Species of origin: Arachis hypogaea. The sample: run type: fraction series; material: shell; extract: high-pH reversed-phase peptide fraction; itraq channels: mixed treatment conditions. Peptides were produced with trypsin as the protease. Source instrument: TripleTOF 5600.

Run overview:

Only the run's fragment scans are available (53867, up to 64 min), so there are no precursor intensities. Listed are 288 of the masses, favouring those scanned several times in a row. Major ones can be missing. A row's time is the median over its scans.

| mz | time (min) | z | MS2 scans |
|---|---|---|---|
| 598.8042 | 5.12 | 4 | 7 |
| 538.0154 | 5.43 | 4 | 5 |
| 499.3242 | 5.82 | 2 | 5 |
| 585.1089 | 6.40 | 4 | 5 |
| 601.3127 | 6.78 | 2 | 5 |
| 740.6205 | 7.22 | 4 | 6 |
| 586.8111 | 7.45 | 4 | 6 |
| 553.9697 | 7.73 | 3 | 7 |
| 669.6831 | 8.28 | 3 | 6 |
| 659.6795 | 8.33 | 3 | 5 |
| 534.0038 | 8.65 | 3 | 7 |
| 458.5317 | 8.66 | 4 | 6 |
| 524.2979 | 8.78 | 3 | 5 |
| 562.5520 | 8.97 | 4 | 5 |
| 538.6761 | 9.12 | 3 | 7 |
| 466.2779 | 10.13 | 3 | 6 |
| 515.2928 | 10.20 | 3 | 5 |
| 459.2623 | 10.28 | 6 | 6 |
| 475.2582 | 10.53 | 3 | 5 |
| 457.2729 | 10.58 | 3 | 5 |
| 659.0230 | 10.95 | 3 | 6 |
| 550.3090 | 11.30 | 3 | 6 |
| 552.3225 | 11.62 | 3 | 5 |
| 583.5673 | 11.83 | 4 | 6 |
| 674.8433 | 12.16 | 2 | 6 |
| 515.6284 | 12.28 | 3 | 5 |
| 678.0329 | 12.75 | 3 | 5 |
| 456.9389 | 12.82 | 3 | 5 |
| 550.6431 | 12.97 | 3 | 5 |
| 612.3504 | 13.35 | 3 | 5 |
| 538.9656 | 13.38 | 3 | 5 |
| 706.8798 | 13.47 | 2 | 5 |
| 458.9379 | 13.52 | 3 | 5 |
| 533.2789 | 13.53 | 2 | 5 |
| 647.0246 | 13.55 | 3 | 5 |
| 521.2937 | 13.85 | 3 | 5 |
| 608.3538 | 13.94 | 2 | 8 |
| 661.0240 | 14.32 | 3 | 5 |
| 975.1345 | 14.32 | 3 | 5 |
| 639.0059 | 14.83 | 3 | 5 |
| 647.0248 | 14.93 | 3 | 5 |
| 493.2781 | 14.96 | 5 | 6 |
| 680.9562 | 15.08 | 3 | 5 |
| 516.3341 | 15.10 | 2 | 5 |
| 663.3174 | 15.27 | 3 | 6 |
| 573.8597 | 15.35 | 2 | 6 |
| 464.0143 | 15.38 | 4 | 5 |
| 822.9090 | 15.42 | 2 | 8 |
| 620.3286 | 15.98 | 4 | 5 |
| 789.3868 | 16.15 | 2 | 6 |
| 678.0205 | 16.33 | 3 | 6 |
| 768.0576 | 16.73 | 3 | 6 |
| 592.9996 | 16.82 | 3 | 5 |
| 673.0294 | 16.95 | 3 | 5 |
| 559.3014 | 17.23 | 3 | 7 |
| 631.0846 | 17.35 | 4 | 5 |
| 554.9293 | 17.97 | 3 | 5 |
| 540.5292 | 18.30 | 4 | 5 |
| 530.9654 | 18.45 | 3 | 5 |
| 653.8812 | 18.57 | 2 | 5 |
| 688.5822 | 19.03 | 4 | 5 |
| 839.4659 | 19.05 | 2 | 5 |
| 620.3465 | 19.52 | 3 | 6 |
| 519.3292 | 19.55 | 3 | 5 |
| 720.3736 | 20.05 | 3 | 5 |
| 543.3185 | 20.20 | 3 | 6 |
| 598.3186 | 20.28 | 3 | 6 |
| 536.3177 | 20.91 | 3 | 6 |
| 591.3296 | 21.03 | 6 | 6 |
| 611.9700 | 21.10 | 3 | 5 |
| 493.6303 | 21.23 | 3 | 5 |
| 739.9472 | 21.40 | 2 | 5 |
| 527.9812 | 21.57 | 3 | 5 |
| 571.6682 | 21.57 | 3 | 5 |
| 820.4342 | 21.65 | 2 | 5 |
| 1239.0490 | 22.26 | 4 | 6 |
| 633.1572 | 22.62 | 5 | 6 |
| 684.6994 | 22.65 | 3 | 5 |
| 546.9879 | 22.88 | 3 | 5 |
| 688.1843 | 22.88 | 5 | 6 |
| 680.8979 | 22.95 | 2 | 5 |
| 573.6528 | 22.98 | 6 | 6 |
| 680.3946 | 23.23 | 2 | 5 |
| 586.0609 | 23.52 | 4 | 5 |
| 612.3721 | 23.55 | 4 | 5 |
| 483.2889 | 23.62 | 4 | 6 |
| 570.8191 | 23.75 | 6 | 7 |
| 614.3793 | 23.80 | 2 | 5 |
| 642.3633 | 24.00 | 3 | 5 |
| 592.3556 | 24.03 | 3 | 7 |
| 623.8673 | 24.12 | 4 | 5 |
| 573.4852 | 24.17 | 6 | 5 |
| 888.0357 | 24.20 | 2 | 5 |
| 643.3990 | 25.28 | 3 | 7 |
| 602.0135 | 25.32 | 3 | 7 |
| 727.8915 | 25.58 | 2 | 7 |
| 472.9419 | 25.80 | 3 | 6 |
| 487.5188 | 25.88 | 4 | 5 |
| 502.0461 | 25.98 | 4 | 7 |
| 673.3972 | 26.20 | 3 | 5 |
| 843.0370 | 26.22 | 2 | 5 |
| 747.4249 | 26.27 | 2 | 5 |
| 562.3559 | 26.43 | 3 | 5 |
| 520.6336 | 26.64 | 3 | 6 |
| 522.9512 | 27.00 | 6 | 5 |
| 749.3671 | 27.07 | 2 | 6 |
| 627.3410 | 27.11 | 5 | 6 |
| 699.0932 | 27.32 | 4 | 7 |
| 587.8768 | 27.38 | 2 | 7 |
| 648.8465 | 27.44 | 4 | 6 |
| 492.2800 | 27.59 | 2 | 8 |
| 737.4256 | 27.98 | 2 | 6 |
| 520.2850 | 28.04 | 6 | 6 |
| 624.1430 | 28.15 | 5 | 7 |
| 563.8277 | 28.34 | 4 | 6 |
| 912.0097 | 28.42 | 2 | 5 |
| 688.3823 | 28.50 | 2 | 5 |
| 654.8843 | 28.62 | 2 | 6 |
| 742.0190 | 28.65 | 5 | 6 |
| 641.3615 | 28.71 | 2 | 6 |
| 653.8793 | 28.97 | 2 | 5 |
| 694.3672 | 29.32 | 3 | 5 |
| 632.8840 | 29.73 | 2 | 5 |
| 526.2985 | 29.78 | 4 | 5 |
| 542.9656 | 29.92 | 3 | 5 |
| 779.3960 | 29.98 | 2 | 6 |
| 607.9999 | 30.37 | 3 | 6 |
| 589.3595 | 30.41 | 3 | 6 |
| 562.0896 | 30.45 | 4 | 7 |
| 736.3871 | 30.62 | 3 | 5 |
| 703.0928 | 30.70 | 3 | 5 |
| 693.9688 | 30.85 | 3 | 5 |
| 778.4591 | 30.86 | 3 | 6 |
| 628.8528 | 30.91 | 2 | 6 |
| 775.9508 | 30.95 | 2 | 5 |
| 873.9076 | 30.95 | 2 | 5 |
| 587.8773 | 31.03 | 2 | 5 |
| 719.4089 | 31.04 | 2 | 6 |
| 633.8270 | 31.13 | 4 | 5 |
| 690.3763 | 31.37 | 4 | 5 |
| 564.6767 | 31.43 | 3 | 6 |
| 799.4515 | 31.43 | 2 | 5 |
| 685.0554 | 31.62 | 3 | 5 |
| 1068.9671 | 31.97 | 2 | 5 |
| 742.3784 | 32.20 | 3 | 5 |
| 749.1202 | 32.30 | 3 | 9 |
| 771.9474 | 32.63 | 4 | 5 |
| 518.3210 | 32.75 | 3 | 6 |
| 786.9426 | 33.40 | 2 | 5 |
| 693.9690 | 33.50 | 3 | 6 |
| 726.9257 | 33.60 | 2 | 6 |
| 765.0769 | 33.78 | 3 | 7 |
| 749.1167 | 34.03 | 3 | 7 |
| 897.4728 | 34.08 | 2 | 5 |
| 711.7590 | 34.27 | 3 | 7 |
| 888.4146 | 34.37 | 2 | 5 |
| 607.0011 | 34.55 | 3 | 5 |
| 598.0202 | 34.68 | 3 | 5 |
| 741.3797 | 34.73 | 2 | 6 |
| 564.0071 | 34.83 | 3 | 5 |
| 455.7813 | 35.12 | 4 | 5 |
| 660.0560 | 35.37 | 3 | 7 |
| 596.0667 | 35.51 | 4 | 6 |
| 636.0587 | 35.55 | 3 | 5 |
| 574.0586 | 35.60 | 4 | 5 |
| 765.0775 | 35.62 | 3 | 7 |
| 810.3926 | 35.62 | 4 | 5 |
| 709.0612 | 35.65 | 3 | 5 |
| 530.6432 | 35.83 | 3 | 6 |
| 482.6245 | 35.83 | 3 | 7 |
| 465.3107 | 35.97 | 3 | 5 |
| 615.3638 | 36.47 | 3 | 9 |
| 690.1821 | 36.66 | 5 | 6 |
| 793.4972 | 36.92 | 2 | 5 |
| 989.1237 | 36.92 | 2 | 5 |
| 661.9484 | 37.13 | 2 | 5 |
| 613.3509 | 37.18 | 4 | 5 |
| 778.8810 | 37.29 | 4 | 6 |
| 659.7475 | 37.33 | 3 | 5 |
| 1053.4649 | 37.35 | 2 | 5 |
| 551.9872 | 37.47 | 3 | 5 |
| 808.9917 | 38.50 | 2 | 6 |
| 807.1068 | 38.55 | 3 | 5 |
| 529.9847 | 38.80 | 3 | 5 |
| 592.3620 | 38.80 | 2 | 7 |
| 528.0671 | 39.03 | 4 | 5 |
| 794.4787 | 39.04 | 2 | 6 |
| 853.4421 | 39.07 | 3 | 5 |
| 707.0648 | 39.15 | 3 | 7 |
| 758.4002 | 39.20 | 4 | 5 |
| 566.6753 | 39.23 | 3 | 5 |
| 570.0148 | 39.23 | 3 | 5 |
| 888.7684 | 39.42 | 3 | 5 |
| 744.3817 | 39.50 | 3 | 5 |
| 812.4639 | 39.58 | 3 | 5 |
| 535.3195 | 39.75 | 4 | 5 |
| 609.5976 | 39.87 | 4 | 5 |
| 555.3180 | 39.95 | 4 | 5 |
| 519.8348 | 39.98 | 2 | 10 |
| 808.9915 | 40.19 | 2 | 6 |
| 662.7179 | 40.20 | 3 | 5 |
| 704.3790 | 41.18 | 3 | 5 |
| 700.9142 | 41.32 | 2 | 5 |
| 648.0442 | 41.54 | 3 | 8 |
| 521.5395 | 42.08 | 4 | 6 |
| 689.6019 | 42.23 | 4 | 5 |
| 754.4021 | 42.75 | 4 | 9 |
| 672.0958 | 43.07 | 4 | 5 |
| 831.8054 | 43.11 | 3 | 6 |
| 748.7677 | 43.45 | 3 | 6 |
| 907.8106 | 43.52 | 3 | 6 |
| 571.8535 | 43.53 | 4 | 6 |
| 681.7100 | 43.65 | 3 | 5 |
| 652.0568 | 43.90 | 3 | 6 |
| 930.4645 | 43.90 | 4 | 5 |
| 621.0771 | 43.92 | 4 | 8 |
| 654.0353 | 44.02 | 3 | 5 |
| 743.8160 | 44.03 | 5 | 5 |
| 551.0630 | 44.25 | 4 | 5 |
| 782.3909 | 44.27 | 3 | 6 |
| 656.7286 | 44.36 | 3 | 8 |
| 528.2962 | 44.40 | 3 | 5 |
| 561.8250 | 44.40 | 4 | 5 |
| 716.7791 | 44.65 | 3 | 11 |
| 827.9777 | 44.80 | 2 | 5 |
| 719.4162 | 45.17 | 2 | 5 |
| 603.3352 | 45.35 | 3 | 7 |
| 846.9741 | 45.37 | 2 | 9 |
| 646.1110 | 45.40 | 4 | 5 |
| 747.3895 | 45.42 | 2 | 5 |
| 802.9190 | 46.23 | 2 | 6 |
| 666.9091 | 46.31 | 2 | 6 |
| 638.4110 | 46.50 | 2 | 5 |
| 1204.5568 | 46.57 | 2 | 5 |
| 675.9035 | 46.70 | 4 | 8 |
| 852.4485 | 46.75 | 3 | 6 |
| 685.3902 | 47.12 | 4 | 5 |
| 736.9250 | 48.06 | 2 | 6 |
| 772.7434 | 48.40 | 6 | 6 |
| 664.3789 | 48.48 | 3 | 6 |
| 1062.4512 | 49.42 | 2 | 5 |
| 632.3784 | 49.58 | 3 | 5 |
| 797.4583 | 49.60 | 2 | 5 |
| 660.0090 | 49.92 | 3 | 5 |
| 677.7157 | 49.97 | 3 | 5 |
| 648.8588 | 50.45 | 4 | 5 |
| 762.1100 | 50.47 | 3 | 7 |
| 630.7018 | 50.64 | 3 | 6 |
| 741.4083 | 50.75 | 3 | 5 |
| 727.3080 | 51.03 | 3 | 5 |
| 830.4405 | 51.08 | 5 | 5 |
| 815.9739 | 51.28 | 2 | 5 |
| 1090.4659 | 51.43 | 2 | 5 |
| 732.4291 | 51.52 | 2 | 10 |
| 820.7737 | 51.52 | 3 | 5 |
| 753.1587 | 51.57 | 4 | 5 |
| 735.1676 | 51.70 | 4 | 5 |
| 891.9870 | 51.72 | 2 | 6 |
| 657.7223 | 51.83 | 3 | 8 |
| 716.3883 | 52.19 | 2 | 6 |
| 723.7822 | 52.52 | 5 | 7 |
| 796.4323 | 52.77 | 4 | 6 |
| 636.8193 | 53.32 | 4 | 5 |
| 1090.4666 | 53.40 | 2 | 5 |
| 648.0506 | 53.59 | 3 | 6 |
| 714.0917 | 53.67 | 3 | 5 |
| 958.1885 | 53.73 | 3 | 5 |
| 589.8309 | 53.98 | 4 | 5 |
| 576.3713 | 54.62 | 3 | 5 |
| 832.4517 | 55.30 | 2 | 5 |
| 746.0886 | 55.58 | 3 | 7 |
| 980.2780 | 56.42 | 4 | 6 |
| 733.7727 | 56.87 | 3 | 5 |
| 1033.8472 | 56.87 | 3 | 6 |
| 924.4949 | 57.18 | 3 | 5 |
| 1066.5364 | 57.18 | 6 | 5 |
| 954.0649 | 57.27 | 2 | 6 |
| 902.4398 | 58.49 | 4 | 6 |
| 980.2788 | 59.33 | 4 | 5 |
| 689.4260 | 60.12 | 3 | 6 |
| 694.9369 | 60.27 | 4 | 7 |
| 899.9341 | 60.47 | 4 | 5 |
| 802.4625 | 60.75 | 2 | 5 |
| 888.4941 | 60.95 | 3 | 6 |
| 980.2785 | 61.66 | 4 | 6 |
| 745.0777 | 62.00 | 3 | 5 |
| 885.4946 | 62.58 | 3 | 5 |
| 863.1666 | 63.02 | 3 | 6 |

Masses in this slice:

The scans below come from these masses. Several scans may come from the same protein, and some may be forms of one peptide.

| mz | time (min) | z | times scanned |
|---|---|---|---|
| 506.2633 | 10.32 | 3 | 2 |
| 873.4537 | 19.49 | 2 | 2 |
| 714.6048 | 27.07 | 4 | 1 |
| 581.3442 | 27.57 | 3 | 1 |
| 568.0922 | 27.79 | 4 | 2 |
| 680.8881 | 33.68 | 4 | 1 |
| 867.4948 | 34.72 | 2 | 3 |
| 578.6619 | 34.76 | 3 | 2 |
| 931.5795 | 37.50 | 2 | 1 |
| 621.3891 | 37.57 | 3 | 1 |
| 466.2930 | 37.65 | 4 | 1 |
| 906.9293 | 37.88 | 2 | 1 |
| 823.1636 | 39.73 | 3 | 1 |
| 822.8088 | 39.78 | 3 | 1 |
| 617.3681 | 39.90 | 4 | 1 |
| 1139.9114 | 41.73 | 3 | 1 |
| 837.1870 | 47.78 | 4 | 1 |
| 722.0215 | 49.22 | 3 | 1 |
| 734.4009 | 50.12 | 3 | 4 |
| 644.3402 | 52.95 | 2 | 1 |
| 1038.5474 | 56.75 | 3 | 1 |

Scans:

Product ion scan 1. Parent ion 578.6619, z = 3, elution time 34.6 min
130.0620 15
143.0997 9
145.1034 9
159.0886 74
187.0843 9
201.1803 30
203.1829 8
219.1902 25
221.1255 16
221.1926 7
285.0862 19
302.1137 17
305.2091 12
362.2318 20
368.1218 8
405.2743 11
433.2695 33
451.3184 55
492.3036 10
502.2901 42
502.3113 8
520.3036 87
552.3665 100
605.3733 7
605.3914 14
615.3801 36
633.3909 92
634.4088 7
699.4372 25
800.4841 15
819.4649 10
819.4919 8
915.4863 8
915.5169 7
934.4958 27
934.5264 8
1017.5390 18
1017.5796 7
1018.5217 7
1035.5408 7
Likeliest peptide: (+304.21)-GASIWDTFTK(+304.21), firm, 99%
Peak identities:
451.32 → y1+ +K(+304.21)
552.37 → y2+ +T
699.44 → y3+ +F
800.48 → y4+ +T
915.52 → y5+ +D
362.23 → b1+ +(+304.21)-G
433.27 → b2+ +A
520.30 → b3+ +S
633.39 → b4+ +I
819.46 → b5+ +W
934.50 → b6+ +D
1035.54 → b7+ +T
502.29 → b3-H2O+
615.38 → b4-H2O+
1017.54 → b7-H2O+
405.27 → a2+
492.30 → a3+
605.39 → a4+
302.11 → internal WD

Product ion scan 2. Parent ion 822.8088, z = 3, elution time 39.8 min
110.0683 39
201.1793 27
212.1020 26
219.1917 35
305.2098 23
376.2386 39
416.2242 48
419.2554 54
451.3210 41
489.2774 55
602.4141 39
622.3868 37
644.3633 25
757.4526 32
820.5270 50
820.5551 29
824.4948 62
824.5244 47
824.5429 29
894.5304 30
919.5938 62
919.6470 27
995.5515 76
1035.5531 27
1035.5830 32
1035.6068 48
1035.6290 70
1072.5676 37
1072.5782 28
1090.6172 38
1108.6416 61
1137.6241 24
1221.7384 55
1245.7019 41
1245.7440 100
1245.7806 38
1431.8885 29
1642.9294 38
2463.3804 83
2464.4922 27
Likeliest peptide: (+304.21)-NPQLHTLLPLPNPVVIPGSR, good, 90%
Peak identities:
416.22 → y4+
824.49 → y8+
1035.58 → y10+ +PN
1245.74 → y12+ +PL
419.26 → b1+ +(+304.21)-N
644.36 → b3+ +PQ
757.45 → b4+ +L
995.55 → b6+ +HT
1108.64 → b7+ +L
1221.74 → b8+ +L
1431.89 → b10+ +PL
1642.93 → b12+ +PN
489.28 → b6-H2O++
1090.62 → b7-H2O+
212.10 → internal PN
305.21 → whole tag

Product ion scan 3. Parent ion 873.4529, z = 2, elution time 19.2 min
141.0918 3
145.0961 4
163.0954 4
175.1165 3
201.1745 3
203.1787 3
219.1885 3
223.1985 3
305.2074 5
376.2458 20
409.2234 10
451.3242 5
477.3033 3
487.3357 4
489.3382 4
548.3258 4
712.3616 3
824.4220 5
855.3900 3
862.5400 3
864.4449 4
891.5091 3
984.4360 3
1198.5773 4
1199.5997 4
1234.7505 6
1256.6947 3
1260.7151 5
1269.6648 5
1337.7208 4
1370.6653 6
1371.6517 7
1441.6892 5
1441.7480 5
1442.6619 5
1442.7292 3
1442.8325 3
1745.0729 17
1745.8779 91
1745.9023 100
Likeliest peptide: (+304.21)-ATATLETETDFSR, firm, 99%
Peak identities:
175.12 → y1+ +R
409.22 → y3+ +FS
855.39 → y7+
984.44 → y8+ +E
1198.58 → y10+ +TL
1370.67 → y12+ +TA
376.25 → b1+ +(+304.21)-A
477.30 → b2+ +T
548.33 → b3+ +A
891.51 → b6+ +TLE
864.44 → parent-H2O++
1745.90 → parent+

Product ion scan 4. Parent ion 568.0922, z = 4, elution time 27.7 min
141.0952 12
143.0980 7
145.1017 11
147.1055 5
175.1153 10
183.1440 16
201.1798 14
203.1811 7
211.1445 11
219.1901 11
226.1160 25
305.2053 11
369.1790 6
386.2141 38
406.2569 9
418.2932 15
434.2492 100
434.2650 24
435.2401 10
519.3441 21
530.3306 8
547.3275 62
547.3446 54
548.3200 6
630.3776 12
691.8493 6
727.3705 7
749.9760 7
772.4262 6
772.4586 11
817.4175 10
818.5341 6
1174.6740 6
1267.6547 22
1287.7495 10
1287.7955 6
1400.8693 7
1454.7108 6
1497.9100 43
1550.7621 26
Likeliest peptide: (+304.21)-EIPQPLIDQLK(+304.21)PGGR, firm, 99%
Peak identities:
386.21 → y4+
530.33 → y7++ +QLK(+304.21)
1174.67 → y8+ +D
1287.75 → y9+ +I
1400.87 → y10+ +L
1497.91 → y11+ +P
434.25 → b1+ +(+304.21)-E
547.34 → b2+ +I
772.46 → b4+ +PQ
406.26 → a1+
519.34 → a2+
211.14 → internal IP
226.12 → internal PQ

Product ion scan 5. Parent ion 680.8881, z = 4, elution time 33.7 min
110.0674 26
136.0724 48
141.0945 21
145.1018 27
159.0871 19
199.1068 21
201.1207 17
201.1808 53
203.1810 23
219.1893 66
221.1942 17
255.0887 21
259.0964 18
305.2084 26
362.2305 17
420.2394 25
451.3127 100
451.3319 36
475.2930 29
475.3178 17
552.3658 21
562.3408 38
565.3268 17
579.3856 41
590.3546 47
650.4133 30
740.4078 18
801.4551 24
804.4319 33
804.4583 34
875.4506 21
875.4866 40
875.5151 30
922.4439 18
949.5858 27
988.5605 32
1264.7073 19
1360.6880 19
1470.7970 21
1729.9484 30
Likeliest peptide: (+304.21)-GLDVDALYISHIQVNQAQK(+304.21), firm, 99%
Peak identities:
451.31 → y1+ +K(+304.21)
579.39 → y2+ +Q
650.41 → y3+ +A
362.23 → b1+ +(+304.21)-G
475.32 → b2+ +L
590.35 → b3+ +D
804.43 → b5+ +VD
875.49 → b6+ +A
988.56 → b7+ +L
1264.71 → b9+ +YI
801.46 → b12++ +SHI
1729.95 → b13+ +Q
1470.80 → b11-H2O+
562.34 → a3+

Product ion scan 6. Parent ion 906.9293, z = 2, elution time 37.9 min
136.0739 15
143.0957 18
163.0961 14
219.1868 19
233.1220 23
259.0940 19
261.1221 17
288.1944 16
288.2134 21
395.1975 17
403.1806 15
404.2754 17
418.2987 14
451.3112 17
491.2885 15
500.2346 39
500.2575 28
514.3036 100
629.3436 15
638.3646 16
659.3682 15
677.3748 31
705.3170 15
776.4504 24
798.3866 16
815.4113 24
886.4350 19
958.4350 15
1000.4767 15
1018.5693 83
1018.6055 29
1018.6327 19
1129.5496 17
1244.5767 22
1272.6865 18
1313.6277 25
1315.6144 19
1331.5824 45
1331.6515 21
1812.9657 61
Likeliest peptide: (+304.21)-WFC(+57.02)C(+57.02)IQNPPAES, good, 90%
Peak identities:
403.18 → y4+
500.23 → y5+ +P
491.29 → b1+ +(+304.21)-W
638.36 → b2+ +F
798.39 → b3+ +C(+57.02)
958.44 → b4+ +C(+57.02)
1313.63 → b7+ +IQN

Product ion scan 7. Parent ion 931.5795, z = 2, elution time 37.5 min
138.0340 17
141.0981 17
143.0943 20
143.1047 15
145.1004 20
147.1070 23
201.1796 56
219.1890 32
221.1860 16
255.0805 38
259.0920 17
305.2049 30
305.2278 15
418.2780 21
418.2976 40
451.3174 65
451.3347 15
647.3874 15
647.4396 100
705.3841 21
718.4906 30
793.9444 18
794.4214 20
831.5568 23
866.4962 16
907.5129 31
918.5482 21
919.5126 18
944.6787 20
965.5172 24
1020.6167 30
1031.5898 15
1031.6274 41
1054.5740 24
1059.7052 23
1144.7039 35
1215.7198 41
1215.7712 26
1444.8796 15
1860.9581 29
Likeliest peptide: (+304.21)-LGSQLDILAPVK(+304.21), good, 90%
Peak identities:
451.32 → y1+ +K(+304.21)
647.44 → y3+ +PV
718.49 → y4+ +A
831.56 → y5+ +L
1444.88 → y11+
418.30 → b1+ +(+304.21)-L
1031.59 → b7+
1144.70 → b8+ +L
1215.72 → b9+ +A

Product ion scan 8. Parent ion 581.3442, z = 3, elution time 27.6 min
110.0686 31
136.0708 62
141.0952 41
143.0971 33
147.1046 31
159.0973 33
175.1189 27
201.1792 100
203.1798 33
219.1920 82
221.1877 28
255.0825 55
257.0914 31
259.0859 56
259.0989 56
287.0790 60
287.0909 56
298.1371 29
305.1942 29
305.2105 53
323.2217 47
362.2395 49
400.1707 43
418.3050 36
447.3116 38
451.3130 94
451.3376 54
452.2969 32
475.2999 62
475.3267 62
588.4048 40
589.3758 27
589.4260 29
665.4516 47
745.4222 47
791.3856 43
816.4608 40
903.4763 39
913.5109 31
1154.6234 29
Likeliest peptide: (+304.21)-GLIPSGPAEISIQR, firm, 99%
Peak identities:
175.12 → y1+ +R
745.42 → y6+
816.46 → y7+ +A
913.51 → y8+ +P
1154.62 → y11+ +PSG
362.24 → b1+ +(+304.21)-G
475.33 → b2+ +L
588.40 → b3+ +I

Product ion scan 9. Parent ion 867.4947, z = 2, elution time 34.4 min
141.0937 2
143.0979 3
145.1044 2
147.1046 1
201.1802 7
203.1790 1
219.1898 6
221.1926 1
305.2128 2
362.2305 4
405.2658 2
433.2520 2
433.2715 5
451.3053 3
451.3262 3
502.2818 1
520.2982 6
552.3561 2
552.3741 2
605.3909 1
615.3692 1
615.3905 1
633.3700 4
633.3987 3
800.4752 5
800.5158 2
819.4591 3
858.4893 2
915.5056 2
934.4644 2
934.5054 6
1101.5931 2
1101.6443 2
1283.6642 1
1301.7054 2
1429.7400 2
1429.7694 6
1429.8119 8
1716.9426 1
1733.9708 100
The same neutral mass as scan 1, at another charge and at about the same time. Shared peaks include that scan's b3+, b4+, b5+, b6+, y1+, y2+, y4+ and y5+.
Likeliest peptide: (+304.21)-GASIWDTFTK(+304.21), firm, 99%
Peak identities:
451.33 → y1+ +K(+304.21)
552.37 → y2+ +T
800.48 → y4+ +TF
915.51 → y5+ +D
1101.59 → y6+ +W
1301.71 → y8+ +SI
362.23 → b1+ +(+304.21)-G
433.27 → b2+ +A
520.30 → b3+ +S
633.40 → b4+ +I
819.46 → b5+ +W
934.51 → b6+ +D
1283.66 → b9+ +TFT
615.37 → b4-H2O+
605.39 → a4+
858.49 → parent-H2O++
1733.97 → parent+
305.21 → whole tag

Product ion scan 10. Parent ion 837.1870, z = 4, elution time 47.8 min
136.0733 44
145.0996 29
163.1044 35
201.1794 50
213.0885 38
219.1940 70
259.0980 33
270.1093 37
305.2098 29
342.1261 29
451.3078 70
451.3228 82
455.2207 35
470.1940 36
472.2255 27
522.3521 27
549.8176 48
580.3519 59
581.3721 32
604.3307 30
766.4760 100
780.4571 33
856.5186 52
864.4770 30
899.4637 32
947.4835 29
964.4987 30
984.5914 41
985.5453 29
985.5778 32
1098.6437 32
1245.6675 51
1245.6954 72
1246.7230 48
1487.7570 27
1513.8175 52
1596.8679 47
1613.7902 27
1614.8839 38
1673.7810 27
Likeliest peptide: (+304.21)-LEGPHFIFPGGGTMFPDGAEQYIEK(+304.21), good, 90%
Peak identities:
451.32 → y1+ +K(+304.21)
580.35 → y2+ +E
856.52 → y4+ +YI
985.55 → b6+
1098.64 → b7+ +I
549.82 → b7++
1245.70 → b8+ +F
1513.82 → b12+
1614.88 → b13+ +T
1596.87 → b13-H2O+
270.11 → internal PDG
470.19 → internal PDGAE
136.07 → immonium Y

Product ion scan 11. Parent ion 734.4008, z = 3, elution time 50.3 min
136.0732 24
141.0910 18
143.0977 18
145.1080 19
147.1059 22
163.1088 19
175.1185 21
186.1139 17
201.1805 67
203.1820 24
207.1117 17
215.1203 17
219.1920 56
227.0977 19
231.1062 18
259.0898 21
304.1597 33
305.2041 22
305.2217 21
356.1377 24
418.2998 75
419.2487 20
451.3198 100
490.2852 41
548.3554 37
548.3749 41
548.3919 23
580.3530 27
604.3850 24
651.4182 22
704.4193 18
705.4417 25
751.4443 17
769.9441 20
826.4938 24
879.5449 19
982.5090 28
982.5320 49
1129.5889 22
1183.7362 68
Likeliest peptide: (+304.21)-NALTYDFFTEFPK(+304.21), firm, 99%
Peak identities:
451.32 → y1+ +K(+304.21)
548.37 → y2+ +P
419.25 → b1+ +(+304.21)-N
490.29 → b2+ +A
704.42 → b4+ +LT
982.51 → b6+ +YD
1129.59 → b7+ +F
136.07 → immonium Y

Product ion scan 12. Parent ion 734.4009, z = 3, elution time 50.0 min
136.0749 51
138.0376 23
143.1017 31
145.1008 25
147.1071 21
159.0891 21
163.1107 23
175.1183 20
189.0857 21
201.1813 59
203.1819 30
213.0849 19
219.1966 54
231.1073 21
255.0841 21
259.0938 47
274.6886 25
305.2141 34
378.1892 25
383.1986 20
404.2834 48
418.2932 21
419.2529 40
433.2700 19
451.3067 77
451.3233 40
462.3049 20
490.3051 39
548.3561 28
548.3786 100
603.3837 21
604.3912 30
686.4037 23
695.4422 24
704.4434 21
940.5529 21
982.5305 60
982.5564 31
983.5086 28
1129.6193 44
Same precursor as scan 11 and at about the same time. Shared peaks include that scan's b1+, b6+, y1+ and y2+.
Likeliest peptide: (+304.21)-NALTYDFFTEFPK(+304.21), firm, 99%
Peak identities:
451.32 → y1+ +K(+304.21)
548.38 → y2+ +P
274.69 → y2++
695.44 → y3+ +F
419.25 → b1+ +(+304.21)-N
490.31 → b2+ +A
603.38 → b3+ +L
704.44 → b4+ +T
982.53 → b6+ +YD
686.40 → b4-H2O+
462.30 → a2+
136.07 → immonium Y
305.21 → whole tag

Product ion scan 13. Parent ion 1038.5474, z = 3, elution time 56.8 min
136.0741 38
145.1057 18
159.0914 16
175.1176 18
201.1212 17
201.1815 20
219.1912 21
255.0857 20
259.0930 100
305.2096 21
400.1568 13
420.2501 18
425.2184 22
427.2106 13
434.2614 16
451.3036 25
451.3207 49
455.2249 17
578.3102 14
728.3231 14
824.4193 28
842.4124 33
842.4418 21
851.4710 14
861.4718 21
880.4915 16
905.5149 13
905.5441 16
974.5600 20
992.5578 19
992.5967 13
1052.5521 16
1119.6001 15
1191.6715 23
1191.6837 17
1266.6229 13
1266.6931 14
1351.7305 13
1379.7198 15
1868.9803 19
Likeliest peptide: (+304.21)-DSSFTPLMTLYLTDMTSPDEIK(+304.21), tentative, 60%
Peak identities:
451.32 → y1+ +K(+304.21)
905.51 → y5+
992.56 → y6+ +S
842.41 → b5+
1052.55 → b7+ +PL
974.56 → y6-H2O+
824.42 → b5-H2O+
1266.62 → b9-H2O+
1379.72 → b10-H2O+
136.07 → immonium Y
305.21 → whole tag

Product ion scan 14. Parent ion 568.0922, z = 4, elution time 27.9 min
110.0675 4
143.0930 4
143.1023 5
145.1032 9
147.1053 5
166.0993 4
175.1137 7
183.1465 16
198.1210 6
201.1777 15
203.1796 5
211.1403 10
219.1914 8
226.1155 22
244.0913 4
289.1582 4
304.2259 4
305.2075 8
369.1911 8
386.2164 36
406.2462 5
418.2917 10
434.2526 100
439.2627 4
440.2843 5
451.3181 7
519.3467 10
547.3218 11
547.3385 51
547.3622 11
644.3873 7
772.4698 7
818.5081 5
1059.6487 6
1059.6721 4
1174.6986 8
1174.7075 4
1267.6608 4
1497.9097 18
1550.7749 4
Same precursor as scan 4 and at about the same time. Recurring here: scan 4's b1+, b2+, y4+, y8+ and y11+.
Likeliest peptide: (+304.21)-EIPQPLIDQLK(+304.21)PGGR, firm, 99%
Peak identities:
289.16 → y3+ +GGR
386.22 → y4+ +P
818.51 → y5+ +K(+304.21)
1059.65 → y7+ +QL
1174.70 → y8+ +D
1497.91 → y11+ +PLI
434.25 → b1+ +(+304.21)-E
547.34 → b2+ +I
644.39 → b3+ +P
369.19 → y4-NH3+
519.35 → a2+
198.12 → internal PQ-CO
226.12 → internal PQ
244.09 → internal DQ

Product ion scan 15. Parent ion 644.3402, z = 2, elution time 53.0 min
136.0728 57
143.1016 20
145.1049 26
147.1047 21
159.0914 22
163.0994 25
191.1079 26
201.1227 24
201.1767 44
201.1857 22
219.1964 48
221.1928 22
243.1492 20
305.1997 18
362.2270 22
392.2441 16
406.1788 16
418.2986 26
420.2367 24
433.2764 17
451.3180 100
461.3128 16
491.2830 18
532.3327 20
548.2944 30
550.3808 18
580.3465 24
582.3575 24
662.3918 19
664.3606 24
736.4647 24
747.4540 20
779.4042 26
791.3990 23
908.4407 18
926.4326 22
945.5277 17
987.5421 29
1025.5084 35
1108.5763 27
Likeliest peptide: none found

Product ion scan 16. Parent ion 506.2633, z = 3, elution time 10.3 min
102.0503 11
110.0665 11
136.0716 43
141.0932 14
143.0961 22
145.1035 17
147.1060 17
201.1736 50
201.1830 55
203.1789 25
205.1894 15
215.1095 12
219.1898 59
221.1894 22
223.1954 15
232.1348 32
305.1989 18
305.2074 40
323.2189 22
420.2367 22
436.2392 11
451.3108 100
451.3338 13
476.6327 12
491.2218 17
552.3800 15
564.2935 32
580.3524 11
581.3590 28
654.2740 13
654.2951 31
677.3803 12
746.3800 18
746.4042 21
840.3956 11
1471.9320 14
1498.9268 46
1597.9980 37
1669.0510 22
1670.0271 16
Likeliest peptide: (+304.21)-DGSLSVYSGDGR, good, 90%
Peak identities:
491.22 → y5+
654.27 → y6+ +Y
840.40 → y8+ +SV
420.24 → b1+ +(+304.21)-D
564.29 → b3+ +GS
677.38 → b4+ +L
746.40 → b5-H2O+

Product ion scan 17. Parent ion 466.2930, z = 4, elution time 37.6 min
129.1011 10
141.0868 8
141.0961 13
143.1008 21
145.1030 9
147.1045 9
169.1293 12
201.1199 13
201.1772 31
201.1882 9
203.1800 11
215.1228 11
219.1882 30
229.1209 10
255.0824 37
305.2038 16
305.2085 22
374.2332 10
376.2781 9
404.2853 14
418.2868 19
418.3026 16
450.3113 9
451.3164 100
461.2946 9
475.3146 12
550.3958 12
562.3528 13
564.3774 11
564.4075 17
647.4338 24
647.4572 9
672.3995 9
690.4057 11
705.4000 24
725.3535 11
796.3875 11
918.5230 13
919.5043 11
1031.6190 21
Same neutral mass as scan 7, in a different charge state and at about the same time. Shared peaks include scan 7's b1+, y1+ and y3+.
Likeliest peptide: (+304.21)-LGSQLDILAPVK(+304.21), firm, 99%
Peak identities:
451.32 → y1+ +K(+304.21)
550.40 → y2+ +V
647.43 → y3+ +P
418.30 → b1+ +(+304.21)-L
475.31 → b2+ +G
562.35 → b3+ +S
690.41 → b4+ +Q
918.52 → b6+ +LD
1031.62 → b7+ +I
672.40 → b4-H2O+

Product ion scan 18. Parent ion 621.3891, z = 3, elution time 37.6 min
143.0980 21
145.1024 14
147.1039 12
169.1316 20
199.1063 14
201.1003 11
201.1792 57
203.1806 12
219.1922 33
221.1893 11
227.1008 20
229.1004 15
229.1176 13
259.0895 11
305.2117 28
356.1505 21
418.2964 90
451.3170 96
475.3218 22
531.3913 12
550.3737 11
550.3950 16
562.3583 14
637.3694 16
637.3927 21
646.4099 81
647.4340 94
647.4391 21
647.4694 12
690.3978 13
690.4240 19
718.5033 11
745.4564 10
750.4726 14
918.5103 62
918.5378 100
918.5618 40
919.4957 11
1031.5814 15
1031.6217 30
The same neutral mass as scan 7, in a different charge state and at about the same time. Recurring here: scan 7's b1+, y1+ and y3+.
Likeliest peptide: (+304.21)-LGSQLDILAPVK(+304.21), firm, 99%
Peak identities:
451.32 → y1+ +K(+304.21)
550.40 → y2+ +V
647.44 → y3+ +P
418.30 → b1+ +(+304.21)-L
475.32 → b2+ +G
562.36 → b3+ +S
690.40 → b4+ +Q
918.51 → b6+ +LD
1031.62 → b7+ +I
305.21 → whole tag

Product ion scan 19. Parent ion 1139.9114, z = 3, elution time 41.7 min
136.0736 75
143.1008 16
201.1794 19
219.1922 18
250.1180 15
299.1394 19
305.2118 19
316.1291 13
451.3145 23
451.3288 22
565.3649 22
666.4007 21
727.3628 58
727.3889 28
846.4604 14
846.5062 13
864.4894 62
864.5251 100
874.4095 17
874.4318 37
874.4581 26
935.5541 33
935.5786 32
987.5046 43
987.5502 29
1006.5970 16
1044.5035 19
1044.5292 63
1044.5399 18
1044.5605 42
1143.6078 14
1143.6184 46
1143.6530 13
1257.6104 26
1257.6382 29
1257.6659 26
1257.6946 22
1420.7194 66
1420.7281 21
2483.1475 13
Likeliest peptide: (+304.21)-GSYDFLGVNYYSTYYAENAAPTTNK(+304.21), firm, 99%
Peak identities:
451.31 → y1+ +K(+304.21)
565.36 → y2+ +N
666.40 → y3+ +T
864.53 → y5+ +PT
935.55 → y6+ +A
1006.60 → y7+ +A
874.46 → y13++
727.36 → b4+
874.43 → b5+ +F
987.50 → b6+ +L
1044.53 → b7+ +G
1143.61 → b8+ +V
1257.64 → b9+ +N
1420.72 → b10+ +Y
2483.15 → b19+
846.51 → y5-H2O+
136.07 → immonium Y

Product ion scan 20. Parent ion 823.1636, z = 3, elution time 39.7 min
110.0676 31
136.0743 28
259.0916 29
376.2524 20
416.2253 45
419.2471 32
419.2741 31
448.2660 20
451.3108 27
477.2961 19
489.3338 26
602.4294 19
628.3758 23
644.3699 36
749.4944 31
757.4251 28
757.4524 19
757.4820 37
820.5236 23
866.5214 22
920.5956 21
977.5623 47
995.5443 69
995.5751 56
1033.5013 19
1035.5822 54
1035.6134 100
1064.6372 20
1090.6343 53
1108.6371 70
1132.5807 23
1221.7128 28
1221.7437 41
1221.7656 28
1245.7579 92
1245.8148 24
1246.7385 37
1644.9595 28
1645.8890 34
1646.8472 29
Likeliest peptide: (+304.21)-NPQLHTLLPLPNPVVIPGSR with an M+1 precursor, good, 90%
Peak identities:
416.23 → y4+
628.38 → y6+ +VI
1035.58 → y10+
644.37 → b3+ +(+304.21)-NPQ
757.45 → b4+ +L
995.54 → b6+ +HT
1108.64 → b7+ +L
1221.71 → b8+ +L
977.56 → b6-H2O+
1090.63 → b7-H2O+

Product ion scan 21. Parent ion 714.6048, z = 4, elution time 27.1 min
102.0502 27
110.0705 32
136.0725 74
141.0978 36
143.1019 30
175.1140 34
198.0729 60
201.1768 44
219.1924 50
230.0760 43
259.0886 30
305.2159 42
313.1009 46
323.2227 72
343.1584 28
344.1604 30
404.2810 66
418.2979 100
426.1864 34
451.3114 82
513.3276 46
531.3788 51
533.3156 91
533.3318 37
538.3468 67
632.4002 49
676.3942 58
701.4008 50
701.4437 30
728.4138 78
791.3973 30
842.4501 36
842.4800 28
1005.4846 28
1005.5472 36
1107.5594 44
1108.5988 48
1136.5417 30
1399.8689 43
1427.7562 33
Likeliest peptide: not identified

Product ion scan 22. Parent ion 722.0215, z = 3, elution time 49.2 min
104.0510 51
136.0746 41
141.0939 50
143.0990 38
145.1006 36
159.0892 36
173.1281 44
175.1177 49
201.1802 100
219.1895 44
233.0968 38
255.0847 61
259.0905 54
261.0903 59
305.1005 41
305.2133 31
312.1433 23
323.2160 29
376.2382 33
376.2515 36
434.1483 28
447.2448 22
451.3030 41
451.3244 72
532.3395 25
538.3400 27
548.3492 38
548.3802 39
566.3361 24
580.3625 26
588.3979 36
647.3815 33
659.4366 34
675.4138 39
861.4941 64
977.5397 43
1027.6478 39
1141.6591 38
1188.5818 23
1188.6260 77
Likeliest peptide: (+42.01)-MMELSITQPDDWHLHLR, good, 90%
Peak identities:
175.12 → y1+ +R
538.34 → y4+ +LHL
675.41 → y5+ +H
861.49 → y6+ +W
1188.58 → y9+ +PDD
305.10 → b2+ +(+42.01)-MM
434.15 → b3+ +E
104.05 → immonium M
159.09 → immonium W

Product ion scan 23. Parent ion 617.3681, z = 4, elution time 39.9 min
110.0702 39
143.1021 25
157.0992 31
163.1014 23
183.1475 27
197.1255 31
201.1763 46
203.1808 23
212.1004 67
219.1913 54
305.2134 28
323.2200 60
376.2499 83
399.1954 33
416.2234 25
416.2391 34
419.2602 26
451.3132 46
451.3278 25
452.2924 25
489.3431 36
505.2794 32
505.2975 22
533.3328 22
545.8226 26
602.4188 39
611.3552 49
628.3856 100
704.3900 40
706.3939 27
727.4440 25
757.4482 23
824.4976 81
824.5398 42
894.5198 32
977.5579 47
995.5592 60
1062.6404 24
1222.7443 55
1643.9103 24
Same neutral mass as scan 2, in a different charge state and at about the same time. The peaks in common include scan 2's b1+, b4+, b6+, y4+ and y8+.
Likeliest peptide: (+304.21)-NPQLHTLLPLPNPVVIPGSR, good, 90%
Peak identities:
416.22 → y4+
628.39 → y6+ +VI
727.44 → y7+ +V
824.50 → y8+ +P
419.26 → b1+ +(+304.21)-N
757.45 → b4+ +PQL
894.52 → b5+ +H
995.56 → b6+ +T
611.36 → b8++ +LL
399.20 → y4-NH3+
977.56 → b6-H2O+
545.82 → b7-H2O++
110.07 → immonium H
305.21 → whole tag

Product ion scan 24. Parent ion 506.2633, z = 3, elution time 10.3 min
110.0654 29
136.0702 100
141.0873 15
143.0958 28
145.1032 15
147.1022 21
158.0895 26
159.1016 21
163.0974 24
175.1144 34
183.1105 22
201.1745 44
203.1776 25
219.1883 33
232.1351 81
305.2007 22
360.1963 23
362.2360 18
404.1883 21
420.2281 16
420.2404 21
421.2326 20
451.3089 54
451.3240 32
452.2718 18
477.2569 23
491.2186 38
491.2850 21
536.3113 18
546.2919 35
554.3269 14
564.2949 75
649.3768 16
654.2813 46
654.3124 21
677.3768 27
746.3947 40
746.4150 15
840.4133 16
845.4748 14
The same precursor as scan 16 and at about the same time. The peaks in common include scan 16's b1+, b3+, b4+, y5+ and y6+.
Likeliest peptide: (+304.21)-DGSLSVYSGDGR, firm, 99%
Peak identities:
404.19 → y4+
491.22 → y5+ +S
654.28 → y6+ +Y
420.24 → b1+ +(+304.21)-D
477.26 → b2+ +G
564.29 → b3+ +S
677.38 → b4+ +L
158.09 → y1-NH3+
546.29 → b3-H2O+
746.39 → b5-H2O+
845.47 → b6-H2O+
649.38 → a4+

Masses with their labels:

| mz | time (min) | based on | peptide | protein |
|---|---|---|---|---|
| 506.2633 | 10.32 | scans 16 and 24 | (+304.21)-DGSLSVYSGDGR | a variant or close relative of Protein-L-isoaspartate O-methyltransferase (A0A445AT92) |
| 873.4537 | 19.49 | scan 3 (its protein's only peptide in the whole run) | (+304.21)-ATATLETETDFSR | Zinc finger CCCH domain-containing protein (A0A445EFQ4) (rests on one peptide) |
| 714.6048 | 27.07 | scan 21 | unknown | - |
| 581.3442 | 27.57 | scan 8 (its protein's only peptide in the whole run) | (+304.21)-GLIPSGPAEISIQR | sterol 3beta-glucosyltransferase (A0A445BDH3) (rests on one peptide) |
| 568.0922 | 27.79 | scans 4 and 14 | (+304.21)-EIPQPLIDQLK(+304.21)PGGR | Protein-L-isoaspartate O-methyltransferase (A0A445AT92) |
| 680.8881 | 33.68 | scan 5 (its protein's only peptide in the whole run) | (+304.21)-GLDVDALYISHIQVNQAQK(+304.21) | 60S ribosomal protein L17 (A0A445A4B5) (rests on one peptide) |
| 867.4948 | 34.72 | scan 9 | (+304.21)-GASIWDTFTK(+304.21) | Beta-glucosidase (A0A445CFB0) |
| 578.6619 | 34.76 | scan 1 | (+304.21)-GASIWDTFTK(+304.21) | Beta-glucosidase (A0A445CFB0) |
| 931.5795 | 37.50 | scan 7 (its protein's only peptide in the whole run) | (+304.21)-LGSQLDILAPVK(+304.21) | 60S ribosomal protein (A0A445E9P2) (rests on one peptide) |
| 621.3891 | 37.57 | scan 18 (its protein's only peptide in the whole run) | (+304.21)-LGSQLDILAPVK(+304.21) | 60S ribosomal protein (A0A445E9P2) (rests on one peptide) |
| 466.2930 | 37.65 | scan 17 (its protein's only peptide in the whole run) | (+304.21)-LGSQLDILAPVK(+304.21) | 60S ribosomal protein (A0A445E9P2) (rests on one peptide) |
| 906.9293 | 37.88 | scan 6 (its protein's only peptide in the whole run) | (+304.21)-WFC(+57.02)C(+57.02)IQNPPAES | RIN4 pathogenic type III effector avirulence factor Avr cleavage site domain-containing protein (A0A444YFK1) (rests on one peptide) |
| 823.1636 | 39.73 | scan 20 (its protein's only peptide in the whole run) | (+304.21)-NPQLHTLLPLPNPVVIPGSR with an M+1 precursor | Trehalase (A0A445DAU2) (rests on one peptide) |
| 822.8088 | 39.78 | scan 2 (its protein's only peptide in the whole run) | (+304.21)-NPQLHTLLPLPNPVVIPGSR | Trehalase (A0A445DAU2) (rests on one peptide) |
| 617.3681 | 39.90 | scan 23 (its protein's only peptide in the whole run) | (+304.21)-NPQLHTLLPLPNPVVIPGSR | Trehalase (A0A445DAU2) (rests on one peptide) |
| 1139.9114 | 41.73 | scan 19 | (+304.21)-GSYDFLGVNYYSTYYAENAAPTTNK(+304.21) | Beta-glucosidase (A0A445CFB0) |
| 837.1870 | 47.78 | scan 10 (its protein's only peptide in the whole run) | (+304.21)-LEGPHFIFPGGGTMFPDGAEQYIEK(+304.21) | Methyltransferase (A0A445ADS3) (rests on one peptide) |
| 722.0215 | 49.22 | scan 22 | (+42.01)-MMELSITQPDDWHLHLR | Dihydroorotase, mitochondrial (A0A445BZA4) |
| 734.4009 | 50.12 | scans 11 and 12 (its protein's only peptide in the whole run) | (+304.21)-NALTYDFFTEFPK(+304.21) | Delta(3,5)-Delta(2,4)-dienoyl-CoA isomerase (A0A444XTN5) (rests on one peptide) |
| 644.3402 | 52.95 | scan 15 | unknown | - |
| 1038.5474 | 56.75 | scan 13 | (+304.21)-DSSFTPLMTLYLTDMTSPDEIK(+304.21) (uncertain) | Dihydroorotase, mitochondrial (A0A445BZA4), if the peptide is right |

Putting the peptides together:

- Scans 1, 9 and 19: 2 peptides of Beta-glucosidase (Ahy_A07g036140, A0A445CFB0). These scans cover residues 80-89 and 346-370 of its 516 residues.
- Scans 4, 14, 16 and 24: 2 peptides of Protein-L-isoaspartate O-methyltransferase (Ahy_B01g054088, A0A445AT92) or of its close relatives.